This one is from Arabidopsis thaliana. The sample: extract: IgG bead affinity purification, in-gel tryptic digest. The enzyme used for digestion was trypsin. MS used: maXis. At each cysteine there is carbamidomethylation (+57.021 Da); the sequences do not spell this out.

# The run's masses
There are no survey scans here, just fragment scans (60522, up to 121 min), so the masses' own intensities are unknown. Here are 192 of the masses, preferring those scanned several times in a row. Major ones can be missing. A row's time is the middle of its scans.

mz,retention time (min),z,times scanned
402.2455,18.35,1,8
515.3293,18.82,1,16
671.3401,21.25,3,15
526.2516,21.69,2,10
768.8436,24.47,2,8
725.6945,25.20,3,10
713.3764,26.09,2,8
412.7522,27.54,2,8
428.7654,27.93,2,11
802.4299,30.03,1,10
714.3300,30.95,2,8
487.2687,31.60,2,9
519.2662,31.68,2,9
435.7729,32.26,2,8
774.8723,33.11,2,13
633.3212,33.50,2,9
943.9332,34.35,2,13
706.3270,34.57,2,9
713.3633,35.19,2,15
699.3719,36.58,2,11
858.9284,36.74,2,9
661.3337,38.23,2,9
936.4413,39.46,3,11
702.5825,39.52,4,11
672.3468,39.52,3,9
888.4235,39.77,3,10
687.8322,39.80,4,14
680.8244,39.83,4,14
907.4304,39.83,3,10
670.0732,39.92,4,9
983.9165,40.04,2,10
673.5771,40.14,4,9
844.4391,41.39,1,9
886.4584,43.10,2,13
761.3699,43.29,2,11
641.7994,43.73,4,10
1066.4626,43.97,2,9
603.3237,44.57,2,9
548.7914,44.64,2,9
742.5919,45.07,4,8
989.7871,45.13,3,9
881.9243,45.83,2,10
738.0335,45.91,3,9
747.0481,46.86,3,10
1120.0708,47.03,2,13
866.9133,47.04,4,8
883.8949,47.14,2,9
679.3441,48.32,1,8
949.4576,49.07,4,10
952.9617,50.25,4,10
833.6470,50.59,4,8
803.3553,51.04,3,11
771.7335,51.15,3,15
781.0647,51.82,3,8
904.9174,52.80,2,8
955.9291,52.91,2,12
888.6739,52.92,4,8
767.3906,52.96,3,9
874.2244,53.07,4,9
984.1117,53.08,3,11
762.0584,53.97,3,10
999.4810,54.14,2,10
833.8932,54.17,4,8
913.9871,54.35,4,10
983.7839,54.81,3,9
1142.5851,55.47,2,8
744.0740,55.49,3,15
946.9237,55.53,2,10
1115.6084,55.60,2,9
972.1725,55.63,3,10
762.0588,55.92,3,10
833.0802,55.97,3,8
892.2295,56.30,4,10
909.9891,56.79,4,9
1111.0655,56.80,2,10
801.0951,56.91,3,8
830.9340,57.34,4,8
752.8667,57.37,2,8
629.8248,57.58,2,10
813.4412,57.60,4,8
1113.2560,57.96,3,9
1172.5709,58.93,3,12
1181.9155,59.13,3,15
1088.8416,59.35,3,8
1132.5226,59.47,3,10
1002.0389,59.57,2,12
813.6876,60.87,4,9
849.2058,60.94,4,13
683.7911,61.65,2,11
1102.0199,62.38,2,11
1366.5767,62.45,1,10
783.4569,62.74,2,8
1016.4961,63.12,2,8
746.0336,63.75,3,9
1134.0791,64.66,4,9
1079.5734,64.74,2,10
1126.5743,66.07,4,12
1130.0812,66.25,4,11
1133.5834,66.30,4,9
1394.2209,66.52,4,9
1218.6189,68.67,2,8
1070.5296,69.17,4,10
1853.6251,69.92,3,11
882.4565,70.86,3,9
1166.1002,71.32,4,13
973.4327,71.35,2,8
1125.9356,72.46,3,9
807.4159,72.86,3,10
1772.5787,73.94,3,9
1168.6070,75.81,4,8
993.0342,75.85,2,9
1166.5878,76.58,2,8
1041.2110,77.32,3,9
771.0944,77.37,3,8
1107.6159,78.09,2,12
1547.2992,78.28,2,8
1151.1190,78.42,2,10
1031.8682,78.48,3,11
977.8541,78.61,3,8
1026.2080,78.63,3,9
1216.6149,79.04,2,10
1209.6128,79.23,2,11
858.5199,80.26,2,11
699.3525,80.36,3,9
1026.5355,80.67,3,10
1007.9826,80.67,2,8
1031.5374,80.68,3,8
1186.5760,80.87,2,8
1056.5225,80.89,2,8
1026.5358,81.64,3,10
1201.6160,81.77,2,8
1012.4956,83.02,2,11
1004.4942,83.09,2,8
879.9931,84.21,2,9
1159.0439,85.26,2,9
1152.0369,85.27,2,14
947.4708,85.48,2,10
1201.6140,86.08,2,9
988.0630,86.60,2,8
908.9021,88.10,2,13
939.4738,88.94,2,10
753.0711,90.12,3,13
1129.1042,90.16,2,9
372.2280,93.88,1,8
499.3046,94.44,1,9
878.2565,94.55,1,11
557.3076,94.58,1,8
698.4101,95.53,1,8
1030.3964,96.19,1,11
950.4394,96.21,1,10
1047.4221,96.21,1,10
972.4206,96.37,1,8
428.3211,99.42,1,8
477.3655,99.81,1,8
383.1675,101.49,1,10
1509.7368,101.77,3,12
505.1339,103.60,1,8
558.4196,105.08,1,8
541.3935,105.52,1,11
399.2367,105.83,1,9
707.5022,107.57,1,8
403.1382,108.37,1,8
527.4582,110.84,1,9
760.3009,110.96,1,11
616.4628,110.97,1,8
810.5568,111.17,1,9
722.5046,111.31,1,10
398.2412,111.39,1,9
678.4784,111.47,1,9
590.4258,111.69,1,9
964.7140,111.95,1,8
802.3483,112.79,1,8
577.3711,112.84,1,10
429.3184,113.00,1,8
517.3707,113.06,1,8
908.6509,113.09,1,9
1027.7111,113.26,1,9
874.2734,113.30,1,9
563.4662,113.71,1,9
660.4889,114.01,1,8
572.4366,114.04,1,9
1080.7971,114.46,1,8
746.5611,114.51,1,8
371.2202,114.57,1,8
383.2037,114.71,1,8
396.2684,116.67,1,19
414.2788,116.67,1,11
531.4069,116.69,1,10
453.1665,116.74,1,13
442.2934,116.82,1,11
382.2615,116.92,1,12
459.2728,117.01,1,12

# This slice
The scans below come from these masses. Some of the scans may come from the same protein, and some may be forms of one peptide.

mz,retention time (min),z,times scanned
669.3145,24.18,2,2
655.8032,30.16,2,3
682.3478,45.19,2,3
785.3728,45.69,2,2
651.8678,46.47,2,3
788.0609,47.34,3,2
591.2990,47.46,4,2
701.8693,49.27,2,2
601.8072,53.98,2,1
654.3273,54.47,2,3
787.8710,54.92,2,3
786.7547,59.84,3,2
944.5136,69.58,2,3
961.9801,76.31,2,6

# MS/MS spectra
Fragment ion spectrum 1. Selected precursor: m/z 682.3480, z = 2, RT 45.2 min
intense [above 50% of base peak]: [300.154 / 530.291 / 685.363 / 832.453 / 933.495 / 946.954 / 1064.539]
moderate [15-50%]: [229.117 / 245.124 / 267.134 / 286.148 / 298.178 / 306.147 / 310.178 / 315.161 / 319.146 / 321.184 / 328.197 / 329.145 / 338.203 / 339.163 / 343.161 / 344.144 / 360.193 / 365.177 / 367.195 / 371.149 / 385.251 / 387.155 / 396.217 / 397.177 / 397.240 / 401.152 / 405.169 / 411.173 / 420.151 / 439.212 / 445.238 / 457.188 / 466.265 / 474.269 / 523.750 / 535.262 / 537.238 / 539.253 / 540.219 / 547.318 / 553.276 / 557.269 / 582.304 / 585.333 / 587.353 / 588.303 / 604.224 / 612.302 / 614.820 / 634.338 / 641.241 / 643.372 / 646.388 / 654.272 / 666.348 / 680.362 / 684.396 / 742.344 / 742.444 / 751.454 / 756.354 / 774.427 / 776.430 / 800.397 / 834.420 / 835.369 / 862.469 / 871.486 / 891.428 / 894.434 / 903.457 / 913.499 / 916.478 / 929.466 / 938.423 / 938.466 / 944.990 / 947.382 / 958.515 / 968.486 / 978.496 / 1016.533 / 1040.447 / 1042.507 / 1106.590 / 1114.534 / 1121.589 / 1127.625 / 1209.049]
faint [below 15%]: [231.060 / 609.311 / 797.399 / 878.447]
Rank 1: DLAMTGEVTLTGR
Confidence: high
Source protein: Lon protease homolog 1, mitochondrial (LON1, P93655) (or a close relative)
Ion assignments:
m/z 547.32: y5+
m/z 646.39: y6+
m/z 832.45: y8+
m/z 933.50: y9+
m/z 1064.54: y10+
m/z 229.12: b2+
m/z 300.15: b3+
m/z 530.29: y5-NH3+
m/z 916.48: y9-NH3+
m/z 1114.53: b11-H2O+

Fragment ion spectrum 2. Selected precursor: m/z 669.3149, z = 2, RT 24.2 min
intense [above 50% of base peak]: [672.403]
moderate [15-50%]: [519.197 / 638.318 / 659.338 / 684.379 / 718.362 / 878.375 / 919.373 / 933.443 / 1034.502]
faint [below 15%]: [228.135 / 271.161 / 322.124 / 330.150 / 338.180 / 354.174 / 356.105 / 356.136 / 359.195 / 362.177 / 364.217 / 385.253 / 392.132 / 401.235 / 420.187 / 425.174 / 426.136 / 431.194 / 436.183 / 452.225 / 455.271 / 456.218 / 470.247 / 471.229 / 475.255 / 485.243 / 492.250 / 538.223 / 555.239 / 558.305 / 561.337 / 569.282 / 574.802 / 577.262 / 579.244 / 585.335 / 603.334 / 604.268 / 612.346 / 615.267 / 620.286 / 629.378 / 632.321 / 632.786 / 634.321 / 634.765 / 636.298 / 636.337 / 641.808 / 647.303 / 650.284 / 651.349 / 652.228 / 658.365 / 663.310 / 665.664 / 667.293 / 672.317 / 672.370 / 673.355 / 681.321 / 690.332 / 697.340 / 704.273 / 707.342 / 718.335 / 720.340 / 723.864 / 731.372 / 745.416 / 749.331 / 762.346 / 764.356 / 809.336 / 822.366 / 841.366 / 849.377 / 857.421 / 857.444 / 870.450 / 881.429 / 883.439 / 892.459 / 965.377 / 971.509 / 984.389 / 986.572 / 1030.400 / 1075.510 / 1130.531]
Rank 1: GM[Oxidation]VTAIESDAAEK
Confidence: fairly high
Source protein: WPP domain-associated protein (WAP, O64584)
Ion assignments:
m/z 620.29: y6+
m/z 749.33: y7+
m/z 933.44: y9+
m/z 1034.50: y10+
m/z 718.34: b7+

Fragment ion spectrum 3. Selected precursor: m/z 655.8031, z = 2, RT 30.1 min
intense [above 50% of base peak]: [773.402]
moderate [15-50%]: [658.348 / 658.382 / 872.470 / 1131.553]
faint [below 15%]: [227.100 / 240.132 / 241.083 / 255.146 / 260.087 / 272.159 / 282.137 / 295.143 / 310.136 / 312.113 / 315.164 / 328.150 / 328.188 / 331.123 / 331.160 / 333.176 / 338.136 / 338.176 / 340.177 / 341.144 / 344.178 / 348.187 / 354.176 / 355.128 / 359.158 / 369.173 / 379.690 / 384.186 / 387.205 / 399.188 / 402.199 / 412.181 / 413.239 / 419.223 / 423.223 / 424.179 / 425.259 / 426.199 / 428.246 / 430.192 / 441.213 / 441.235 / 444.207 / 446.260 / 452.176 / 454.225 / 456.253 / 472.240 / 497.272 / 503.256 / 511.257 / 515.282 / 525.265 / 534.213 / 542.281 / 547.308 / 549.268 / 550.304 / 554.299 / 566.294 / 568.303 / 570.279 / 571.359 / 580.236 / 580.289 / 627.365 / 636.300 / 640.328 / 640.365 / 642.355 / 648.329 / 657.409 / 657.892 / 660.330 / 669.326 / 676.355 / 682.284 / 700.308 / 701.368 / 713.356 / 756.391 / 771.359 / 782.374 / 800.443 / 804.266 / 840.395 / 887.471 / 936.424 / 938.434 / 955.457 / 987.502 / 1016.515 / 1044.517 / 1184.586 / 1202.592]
Rank 1: EPENQFFANSK
Confidence: fairly high
Source protein: Lon protease homolog 1, mitochondrial (LON1, P93655)
Ion assignments:
m/z 348.19: y3+
m/z 419.22: y4+
m/z 566.29: y5+
m/z 713.36: y6+
m/z 955.46: y8+
m/z 227.10: b2+
m/z 331.16: y3-NH3+
m/z 402.20: y4-NH3+
m/z 549.27: y5-NH3+
m/z 938.43: y8-NH3+
m/z 338.14: b3-H2O+
m/z 452.18: b4-H2O+
m/z 580.24: b5-H2O+
m/z 328.15: a3+

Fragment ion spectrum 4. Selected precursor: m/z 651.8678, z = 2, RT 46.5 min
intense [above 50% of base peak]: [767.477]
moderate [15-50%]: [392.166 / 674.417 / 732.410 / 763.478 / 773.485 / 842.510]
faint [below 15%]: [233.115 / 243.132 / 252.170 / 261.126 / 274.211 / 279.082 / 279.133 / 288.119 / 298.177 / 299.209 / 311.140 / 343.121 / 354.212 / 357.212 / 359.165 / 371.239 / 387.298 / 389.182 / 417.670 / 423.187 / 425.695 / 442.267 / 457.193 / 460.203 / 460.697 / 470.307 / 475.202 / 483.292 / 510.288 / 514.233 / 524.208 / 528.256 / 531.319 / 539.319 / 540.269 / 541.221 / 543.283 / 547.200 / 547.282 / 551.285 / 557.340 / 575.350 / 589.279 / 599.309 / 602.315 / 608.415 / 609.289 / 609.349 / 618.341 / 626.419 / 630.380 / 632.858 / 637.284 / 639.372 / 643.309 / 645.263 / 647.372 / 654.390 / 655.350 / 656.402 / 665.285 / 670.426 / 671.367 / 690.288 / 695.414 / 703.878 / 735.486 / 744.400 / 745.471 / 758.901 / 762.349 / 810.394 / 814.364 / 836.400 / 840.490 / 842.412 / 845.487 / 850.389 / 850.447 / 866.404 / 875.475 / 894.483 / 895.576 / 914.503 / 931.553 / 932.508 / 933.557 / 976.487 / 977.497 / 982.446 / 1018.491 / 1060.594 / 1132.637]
Rank 1: EIESAVVTSVLR
Confidence: fairly high
Source protein: WPP domain-associated protein (WAP, O64584)
Ion assignments:
m/z 575.35: y5+
m/z 674.42: y6+
m/z 773.49: y7+
m/z 931.55: y9+
m/z 1060.59: y10+
m/z 243.13: b2+
m/z 557.34: y5-H2O+
m/z 656.40: y6-H2O+

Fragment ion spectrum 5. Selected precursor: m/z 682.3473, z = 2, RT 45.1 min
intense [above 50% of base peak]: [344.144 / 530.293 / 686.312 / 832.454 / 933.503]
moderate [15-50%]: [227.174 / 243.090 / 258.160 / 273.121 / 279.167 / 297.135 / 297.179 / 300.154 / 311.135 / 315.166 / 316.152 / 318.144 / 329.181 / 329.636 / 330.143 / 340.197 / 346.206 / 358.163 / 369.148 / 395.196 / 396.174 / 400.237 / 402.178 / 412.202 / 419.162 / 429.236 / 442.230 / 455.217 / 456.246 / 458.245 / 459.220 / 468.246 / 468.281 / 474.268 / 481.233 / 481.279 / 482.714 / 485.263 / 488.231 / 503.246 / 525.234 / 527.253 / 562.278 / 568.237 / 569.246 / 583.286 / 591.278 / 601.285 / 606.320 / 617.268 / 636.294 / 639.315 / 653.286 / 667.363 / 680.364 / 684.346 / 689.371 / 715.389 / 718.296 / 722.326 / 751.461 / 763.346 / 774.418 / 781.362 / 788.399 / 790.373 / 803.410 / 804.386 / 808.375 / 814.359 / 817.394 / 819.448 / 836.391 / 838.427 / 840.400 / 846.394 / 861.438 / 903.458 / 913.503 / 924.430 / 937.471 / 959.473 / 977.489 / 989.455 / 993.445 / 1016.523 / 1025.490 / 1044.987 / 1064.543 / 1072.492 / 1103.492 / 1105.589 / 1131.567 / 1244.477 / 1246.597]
The same precursor as scan 1 and at about the same time. Recurring here: scan 1's b3+, y8+, y9+ and y10+.
Rank 1: DLAMTGEVTLTGR
Confidence: fairly high
Source protein: Lon protease homolog 1, mitochondrial (LON1, P93655) (or a close relative)
Ion assignments:
m/z 832.45: y8+
m/z 933.50: y9+
m/z 1064.54: y10+
m/z 300.15: b3+
m/z 530.29: y5-NH3+
m/z 458.25: y9-H2O++

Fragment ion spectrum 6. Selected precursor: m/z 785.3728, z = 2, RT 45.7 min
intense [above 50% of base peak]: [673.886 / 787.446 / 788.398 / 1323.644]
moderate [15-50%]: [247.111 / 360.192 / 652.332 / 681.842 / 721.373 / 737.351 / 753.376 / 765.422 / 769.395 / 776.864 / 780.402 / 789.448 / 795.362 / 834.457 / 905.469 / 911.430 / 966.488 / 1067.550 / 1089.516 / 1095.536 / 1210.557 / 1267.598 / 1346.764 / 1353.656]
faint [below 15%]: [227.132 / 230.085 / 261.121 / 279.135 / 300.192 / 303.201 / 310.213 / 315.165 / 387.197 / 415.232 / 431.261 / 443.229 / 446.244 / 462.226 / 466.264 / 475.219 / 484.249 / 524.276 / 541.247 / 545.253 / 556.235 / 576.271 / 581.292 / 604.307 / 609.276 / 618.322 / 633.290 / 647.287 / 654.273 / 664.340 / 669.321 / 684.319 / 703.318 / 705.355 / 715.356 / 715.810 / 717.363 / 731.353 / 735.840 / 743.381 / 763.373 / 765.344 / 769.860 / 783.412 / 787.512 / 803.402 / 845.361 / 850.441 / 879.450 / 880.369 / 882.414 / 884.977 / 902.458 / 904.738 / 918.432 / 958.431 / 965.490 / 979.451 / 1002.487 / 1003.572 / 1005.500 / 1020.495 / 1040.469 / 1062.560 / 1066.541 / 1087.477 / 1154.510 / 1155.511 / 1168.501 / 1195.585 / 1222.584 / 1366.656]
Rank 1: VM[Oxidation]IDESNLADYVGK
Confidence: high
Source protein: Lon protease homolog 1, mitochondrial (LON1, P93655) (or a close relative)
Ion assignments:
m/z 303.20: y3+
m/z 466.26: y4+
m/z 581.29: y5+
m/z 652.33: y6+
m/z 765.42: y7+
m/z 879.45: y8+
m/z 966.49: y9+
m/z 1095.54: y10+
m/z 1210.56: y11+
m/z 1323.64: y12+
m/z 735.84: y13++
m/z 247.11: b2+
m/z 360.19: b3+
m/z 475.22: b4+
m/z 918.43: b8+
m/z 1087.48: b10-NH3+
m/z 753.38: precursor-CH4SO++
m/z 776.86: precursor-NH3++
m/z 315.17: SNL internal

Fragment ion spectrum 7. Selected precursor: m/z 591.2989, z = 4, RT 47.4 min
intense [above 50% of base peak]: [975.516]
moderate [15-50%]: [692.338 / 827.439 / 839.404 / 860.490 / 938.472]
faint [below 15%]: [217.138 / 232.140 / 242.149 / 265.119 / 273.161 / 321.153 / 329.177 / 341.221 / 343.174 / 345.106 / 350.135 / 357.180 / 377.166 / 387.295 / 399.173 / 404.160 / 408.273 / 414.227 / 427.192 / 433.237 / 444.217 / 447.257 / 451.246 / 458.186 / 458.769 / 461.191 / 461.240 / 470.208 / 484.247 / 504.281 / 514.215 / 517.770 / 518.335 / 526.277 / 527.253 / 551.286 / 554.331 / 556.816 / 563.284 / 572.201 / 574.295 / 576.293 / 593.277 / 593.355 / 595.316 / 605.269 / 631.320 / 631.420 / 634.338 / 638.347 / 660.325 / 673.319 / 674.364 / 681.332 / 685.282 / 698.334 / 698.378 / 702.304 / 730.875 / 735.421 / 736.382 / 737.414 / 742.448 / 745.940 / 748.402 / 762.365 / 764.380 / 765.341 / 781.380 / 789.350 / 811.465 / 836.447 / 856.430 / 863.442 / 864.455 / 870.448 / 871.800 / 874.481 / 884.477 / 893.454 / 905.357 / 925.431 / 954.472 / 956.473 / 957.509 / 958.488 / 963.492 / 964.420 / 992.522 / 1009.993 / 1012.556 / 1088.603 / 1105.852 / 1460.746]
Rank 1: VMIDESNLADYVGKPVFHAEK
Confidence: fairly high
Source protein: Lon protease homolog 1, mitochondrial (LON1, P93655)
Ion assignments:
m/z 484.25: y4+
m/z 631.32: y5+
m/z 827.44: y7+
m/z 414.23: y7++
m/z 1012.56: y9+
m/z 1460.75: y13+
m/z 730.88: y13++
m/z 1009.99: y18++
m/z 789.35: b7+
m/z 329.18: y3-H2O+
m/z 357.18: y6-NH3++

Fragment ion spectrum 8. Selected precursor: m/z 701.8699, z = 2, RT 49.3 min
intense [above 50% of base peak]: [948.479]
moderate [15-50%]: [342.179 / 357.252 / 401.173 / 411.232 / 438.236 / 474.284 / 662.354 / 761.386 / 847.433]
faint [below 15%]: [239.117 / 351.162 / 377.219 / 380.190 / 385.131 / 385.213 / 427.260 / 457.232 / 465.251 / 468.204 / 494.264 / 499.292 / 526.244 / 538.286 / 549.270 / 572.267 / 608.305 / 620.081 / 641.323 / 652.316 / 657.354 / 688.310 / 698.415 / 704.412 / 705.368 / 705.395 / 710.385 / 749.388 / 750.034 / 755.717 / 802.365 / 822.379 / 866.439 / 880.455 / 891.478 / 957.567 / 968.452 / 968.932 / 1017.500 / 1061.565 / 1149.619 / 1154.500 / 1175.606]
Rank 1: GGLNITGQLGDVMK
Confidence: high
Source protein: Lon protease homolog 1, mitochondrial (LON1, P93655)
Ion assignments:
m/z 377.22: y3+
m/z 549.27: y5+
m/z 662.35: y6+
m/z 847.43: y8+
m/z 948.48: y9+
m/z 1061.57: y10+
m/z 1175.61: y11+
m/z 342.18: b4+
m/z 438.24: b5-NH3+

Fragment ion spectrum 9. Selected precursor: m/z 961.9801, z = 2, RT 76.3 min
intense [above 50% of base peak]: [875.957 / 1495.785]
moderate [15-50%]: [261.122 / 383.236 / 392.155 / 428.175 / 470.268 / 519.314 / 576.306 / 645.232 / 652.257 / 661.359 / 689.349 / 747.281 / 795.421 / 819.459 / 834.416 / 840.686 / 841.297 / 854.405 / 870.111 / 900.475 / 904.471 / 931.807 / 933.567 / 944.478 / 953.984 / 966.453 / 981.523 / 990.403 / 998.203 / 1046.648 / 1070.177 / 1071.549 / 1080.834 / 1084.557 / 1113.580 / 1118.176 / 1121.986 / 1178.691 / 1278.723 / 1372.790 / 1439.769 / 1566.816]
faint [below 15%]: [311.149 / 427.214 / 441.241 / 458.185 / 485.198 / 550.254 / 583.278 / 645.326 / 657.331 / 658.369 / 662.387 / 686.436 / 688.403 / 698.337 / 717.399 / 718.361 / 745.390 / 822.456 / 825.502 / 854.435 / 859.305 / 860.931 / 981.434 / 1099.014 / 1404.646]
Rank 1: DGPSAGCTMITSLLSLATK
Confidence: high
Source protein: Lon protease homolog 1, mitochondrial (LON1, P93655)
Ion assignments:
m/z 519.31: y5+
m/z 933.57: y9+
m/z 1046.65: y10+
m/z 1278.72: y12+
m/z 1495.79: y14+
m/z 1566.82: y15+
m/z 875.96: y17++
m/z 904.47: y18++
m/z 428.18: b5+
m/z 485.20: b6+
m/z 645.23: b7+
m/z 990.40: b10+
m/z 1404.65: b14+
m/z 859.31: b9-H2O+

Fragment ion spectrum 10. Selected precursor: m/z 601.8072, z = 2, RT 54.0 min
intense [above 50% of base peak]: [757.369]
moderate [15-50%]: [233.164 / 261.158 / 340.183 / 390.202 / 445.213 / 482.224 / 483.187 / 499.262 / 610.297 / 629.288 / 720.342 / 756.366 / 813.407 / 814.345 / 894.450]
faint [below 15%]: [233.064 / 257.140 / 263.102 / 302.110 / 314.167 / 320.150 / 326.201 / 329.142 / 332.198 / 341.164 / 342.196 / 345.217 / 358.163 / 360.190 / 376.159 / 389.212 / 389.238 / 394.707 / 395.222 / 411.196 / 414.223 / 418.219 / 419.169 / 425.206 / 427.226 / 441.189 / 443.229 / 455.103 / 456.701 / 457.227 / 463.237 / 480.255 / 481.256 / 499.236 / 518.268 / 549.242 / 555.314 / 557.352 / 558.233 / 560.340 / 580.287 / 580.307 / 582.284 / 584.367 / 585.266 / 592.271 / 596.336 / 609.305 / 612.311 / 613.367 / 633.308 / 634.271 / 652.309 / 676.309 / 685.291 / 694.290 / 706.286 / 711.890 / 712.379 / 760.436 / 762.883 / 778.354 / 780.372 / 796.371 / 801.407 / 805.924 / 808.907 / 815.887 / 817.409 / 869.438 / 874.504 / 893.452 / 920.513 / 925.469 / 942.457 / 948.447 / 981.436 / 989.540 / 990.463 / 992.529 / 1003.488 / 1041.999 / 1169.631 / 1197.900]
Rank 1: IFELAFGYDK
Confidence: fairly high
Source protein: Lon protease homolog 1, mitochondrial (LON1, P93655)
Ion assignments:
m/z 425.21: y3+
m/z 482.22: y4+
m/z 629.29: y5+
m/z 813.41: y7+
m/z 942.46: y8+
m/z 261.16: b2+
m/z 390.20: b3+
m/z 233.16: a2+

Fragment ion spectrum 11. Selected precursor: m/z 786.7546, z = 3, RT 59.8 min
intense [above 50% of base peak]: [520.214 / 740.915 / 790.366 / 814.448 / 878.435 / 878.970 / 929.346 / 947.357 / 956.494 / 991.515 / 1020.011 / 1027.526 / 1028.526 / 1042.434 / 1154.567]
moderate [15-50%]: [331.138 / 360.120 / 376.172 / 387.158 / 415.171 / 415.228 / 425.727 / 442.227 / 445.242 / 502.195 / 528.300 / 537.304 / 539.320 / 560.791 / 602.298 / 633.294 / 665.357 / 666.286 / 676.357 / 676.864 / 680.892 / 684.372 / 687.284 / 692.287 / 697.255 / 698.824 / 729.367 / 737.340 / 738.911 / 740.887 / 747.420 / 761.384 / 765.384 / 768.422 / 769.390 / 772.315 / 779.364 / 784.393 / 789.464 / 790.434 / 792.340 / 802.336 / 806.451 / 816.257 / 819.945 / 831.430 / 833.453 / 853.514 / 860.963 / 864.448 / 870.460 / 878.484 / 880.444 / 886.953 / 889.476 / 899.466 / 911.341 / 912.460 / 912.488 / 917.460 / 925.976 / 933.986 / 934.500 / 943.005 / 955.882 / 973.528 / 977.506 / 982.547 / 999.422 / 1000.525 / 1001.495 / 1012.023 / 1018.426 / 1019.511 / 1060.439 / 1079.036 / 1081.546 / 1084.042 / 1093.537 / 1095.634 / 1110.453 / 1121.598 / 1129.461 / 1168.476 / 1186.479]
Rank 1: PSPAALGASAALGGPIAGLGPCLPSR
Confidence: medium
Source protein: Protein CLMP1 (CLMP1, O48802), if the peptide is right
Ion assignments:
m/z 729.37: y6+
m/z 899.47: y8+
m/z 956.49: y9+
m/z 1027.53: y10+
m/z 676.36: y14++
m/z 768.42: y16++
m/z 537.30: b6+
m/z 665.36: b8+
m/z 1121.60: b14+
m/z 676.86: y14++ iso1
m/z 1028.53: y10+ iso1

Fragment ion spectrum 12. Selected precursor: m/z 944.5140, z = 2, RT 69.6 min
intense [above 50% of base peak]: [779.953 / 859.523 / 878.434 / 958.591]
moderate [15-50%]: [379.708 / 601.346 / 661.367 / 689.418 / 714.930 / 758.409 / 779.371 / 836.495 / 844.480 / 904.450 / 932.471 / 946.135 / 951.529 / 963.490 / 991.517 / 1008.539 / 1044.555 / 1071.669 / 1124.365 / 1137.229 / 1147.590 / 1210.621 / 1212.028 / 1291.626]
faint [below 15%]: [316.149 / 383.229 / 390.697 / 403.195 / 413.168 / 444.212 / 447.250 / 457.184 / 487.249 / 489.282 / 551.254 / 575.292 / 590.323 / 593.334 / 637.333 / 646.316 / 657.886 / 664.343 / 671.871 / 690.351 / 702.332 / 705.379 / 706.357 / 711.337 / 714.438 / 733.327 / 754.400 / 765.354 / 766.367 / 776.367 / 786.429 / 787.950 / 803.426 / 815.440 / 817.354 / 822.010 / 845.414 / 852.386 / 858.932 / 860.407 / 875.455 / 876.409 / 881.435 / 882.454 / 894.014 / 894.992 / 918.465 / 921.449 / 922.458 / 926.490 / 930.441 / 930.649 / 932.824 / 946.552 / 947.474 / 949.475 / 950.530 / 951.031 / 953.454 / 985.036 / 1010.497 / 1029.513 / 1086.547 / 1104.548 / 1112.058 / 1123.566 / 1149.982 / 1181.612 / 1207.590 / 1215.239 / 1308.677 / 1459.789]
Rank 1: LDSLDDSALVGLSTQLLK
Confidence: fairly high
Source protein: Peroxisomal ATPase PEX6 (PEX6, Q8RY16)
Ion assignments:
m/z 689.42: y6+
m/z 859.52: y8+
m/z 958.59: y9+
m/z 1071.67: y10+
m/z 1459.79: y14+
m/z 316.15: b3+
m/z 817.35: b8+
m/z 930.44: b9+
m/z 1029.51: b10+
m/z 1086.55: b11+
m/z 1181.61: b12-H2O+

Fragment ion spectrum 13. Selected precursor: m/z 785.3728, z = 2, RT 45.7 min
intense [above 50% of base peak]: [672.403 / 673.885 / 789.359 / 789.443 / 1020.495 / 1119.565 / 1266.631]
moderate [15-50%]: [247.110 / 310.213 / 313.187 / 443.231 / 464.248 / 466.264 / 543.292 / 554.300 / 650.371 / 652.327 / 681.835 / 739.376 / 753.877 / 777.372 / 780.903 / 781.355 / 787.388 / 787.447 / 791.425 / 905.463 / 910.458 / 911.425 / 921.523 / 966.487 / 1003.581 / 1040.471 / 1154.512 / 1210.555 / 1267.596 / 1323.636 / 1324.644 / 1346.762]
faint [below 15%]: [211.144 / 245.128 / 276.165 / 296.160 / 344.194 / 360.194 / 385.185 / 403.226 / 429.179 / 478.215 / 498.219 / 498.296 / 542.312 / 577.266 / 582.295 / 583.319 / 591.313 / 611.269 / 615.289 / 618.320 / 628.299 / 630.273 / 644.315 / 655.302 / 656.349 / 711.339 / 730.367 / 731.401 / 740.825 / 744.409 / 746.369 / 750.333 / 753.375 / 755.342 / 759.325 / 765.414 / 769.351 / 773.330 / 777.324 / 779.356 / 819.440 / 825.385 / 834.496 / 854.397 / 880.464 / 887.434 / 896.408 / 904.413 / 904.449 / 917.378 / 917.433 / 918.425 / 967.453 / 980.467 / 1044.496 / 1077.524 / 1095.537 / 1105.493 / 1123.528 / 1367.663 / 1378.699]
Same precursor as scan 6 and at about the same time. The peaks in common include scan 6's b8+, y4+, y6+, y7+, y9+, y10+, y11+ and y12+.
Rank 1: VM[Oxidation]IDESNLADYVGK
Confidence: medium
Source protein: Lon protease homolog 1, mitochondrial (LON1, P93655) (or a close relative), if the peptide is right
Ion assignments:
m/z 466.26: y4+
m/z 652.33: y6+
m/z 765.41: y7+
m/z 966.49: y9+
m/z 1095.54: y10+
m/z 1210.56: y11+
m/z 1323.64: y12+
m/z 247.11: b2+
m/z 360.19: b3+
m/z 918.43: b8+
m/z 1077.52: y10-H2O+
m/z 753.38: precursor-CH4SO++
m/z 753.88: precursor-CH4SO++ iso1

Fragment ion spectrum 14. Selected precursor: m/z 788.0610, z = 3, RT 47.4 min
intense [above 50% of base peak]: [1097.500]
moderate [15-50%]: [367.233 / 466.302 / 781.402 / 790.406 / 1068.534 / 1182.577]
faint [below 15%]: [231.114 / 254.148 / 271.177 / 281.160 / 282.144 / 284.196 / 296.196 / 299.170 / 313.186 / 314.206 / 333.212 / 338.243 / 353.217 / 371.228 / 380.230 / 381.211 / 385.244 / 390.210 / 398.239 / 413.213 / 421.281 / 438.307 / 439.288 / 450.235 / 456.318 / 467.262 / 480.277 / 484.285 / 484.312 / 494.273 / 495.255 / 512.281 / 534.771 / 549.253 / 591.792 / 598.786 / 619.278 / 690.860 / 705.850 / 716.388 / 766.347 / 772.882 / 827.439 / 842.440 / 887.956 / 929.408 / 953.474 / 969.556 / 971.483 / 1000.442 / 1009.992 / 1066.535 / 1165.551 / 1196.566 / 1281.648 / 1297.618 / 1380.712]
Rank 1: VMIDESNLADYVGKPVFHAEK
Confidence: low
Source protein: Lon protease homolog 1, mitochondrial (LON1, P93655), if the peptide is right
Ion assignments:
m/z 827.44: y7+
m/z 887.96: y16++
m/z 1009.99: y18++
m/z 1066.54: y19++
m/z 231.11: b2+

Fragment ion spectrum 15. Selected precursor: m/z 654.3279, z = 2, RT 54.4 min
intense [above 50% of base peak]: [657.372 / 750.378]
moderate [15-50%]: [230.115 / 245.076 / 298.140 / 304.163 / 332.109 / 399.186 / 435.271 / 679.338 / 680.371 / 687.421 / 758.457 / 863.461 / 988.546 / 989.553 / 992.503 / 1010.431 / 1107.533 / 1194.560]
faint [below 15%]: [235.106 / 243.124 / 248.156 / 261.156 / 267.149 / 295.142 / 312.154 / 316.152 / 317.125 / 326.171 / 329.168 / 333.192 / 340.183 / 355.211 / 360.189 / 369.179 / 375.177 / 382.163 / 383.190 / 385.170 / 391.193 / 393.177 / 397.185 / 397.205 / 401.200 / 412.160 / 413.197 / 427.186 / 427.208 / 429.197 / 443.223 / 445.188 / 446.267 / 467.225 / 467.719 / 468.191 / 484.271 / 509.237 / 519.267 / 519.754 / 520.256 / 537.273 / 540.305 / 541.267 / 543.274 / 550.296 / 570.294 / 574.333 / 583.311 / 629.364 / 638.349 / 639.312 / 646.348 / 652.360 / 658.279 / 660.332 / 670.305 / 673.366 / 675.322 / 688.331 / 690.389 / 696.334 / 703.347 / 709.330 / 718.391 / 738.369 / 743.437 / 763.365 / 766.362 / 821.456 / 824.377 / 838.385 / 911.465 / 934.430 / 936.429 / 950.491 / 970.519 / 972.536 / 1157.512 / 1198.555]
Rank 1: LSDELAEDLFR
Confidence: high
Source protein: Protein TIC110, chloroplastic (TIC110, Q8LPR9)
Ion assignments:
m/z 435.27: y3+
m/z 550.30: y4+
m/z 679.34: y5+
m/z 750.38: y6+
m/z 863.46: y7+
m/z 992.50: y8+
m/z 1107.53: y9+
m/z 1194.56: y10+
m/z 316.15: b3+
m/z 445.19: b4+
m/z 298.14: b3-H2O+
m/z 427.19: b4-H2O+
m/z 332.11: SDE internal
m/z 429.20: DELA internal

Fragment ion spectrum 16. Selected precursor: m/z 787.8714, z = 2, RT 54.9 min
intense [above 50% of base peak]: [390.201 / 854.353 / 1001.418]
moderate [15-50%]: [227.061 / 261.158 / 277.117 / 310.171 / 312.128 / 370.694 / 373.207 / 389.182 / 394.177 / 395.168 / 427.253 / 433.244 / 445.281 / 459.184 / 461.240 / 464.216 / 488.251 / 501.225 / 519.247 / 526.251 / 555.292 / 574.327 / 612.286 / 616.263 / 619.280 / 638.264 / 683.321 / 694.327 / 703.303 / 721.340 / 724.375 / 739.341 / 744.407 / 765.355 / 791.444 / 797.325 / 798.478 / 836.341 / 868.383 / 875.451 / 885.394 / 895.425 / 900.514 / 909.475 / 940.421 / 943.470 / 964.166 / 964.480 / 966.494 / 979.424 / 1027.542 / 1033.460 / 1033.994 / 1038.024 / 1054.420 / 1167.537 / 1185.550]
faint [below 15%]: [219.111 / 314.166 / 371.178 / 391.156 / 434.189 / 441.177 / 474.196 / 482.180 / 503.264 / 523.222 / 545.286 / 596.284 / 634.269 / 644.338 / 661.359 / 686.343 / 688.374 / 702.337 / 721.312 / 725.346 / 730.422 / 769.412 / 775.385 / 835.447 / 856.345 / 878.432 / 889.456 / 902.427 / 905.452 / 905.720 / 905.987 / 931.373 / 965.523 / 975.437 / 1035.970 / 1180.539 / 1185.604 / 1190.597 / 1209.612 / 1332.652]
Relative to scan 10, the neutral mass is about 372.13 Da heavier. Shared peaks include scan 10's b2+ and b3+. Shifted by that mass: that scan's y3+ to 797.33 (y6+ here), y4+ to 854.35 (y7+ here), y5+ to 1001.42 (y8+ here), y7+ to 1185.55 (y10+ here).
Rank 1: IFELAFGYDKQED
Confidence: high
Source protein: Lon protease homolog 1, mitochondrial (LON1, P93655)
Ion assignments:
m/z 519.25: y4+
m/z 634.27: y5+
m/z 797.33: y6+
m/z 854.35: y7+
m/z 1001.42: y8+
m/z 1185.55: y10+
m/z 261.16: b2+
m/z 390.20: b3+
m/z 574.33: b5+
m/z 721.34: b12++
m/z 501.23: y4-H2O+
m/z 616.26: y5-H2O+
m/z 836.34: y7-H2O+
m/z 1167.54: y10-H2O+
m/z 461.24: FELA internal
m/z 464.22: GYDK internal

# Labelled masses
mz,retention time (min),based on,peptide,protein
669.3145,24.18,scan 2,GM[Oxidation]VTAIESDAAEK,WAP
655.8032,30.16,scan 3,EPENQFFANSK,LON1
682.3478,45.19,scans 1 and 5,DLAMTGEVTLTGR,LON1 (or a close relative)
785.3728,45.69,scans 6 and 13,VM[Oxidation]IDESNLADYVGK,LON1 (or a close relative)
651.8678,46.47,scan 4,EIESAVVTSVLR,WAP
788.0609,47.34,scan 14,VMIDESNLADYVGKPVFHAEK (uncertain),"LON1, if the peptide is right"
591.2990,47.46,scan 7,VMIDESNLADYVGKPVFHAEK,LON1
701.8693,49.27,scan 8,GGLNITGQLGDVMK,LON1
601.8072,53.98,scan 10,IFELAFGYDK,LON1
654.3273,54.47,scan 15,LSDELAEDLFR,TIC110
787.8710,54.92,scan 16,IFELAFGYDKQED,LON1
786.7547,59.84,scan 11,PSPAALGASAALGGPIAGLGPCLPSR (uncertain),"CLMP1, if the peptide is right"
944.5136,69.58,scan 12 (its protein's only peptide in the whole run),LDSLDDSALVGLSTQLLK,PEX6 (rests on one peptide)
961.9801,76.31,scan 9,DGPSAGCTMITSLLSLATK,LON1

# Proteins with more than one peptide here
- Scans 1, 3, 5, 6, 7, 8, 9, 10 and 16: 8 peptides of Lon protease homolog 1, mitochondrial (LON1, P93655). These scans cover residues 727-747, 784-797, 815-825, 838-856, 862-874 and 928-940 of its 940 residues. 2 of the peptides could also come from a close relative. Scans 13 and 14 may belong here too.
- Scans 2 and 4: 2 peptides of WPP domain-associated protein (WAP, O64584). These scans cover residues 68-80 and 210-221 of its 825 residues.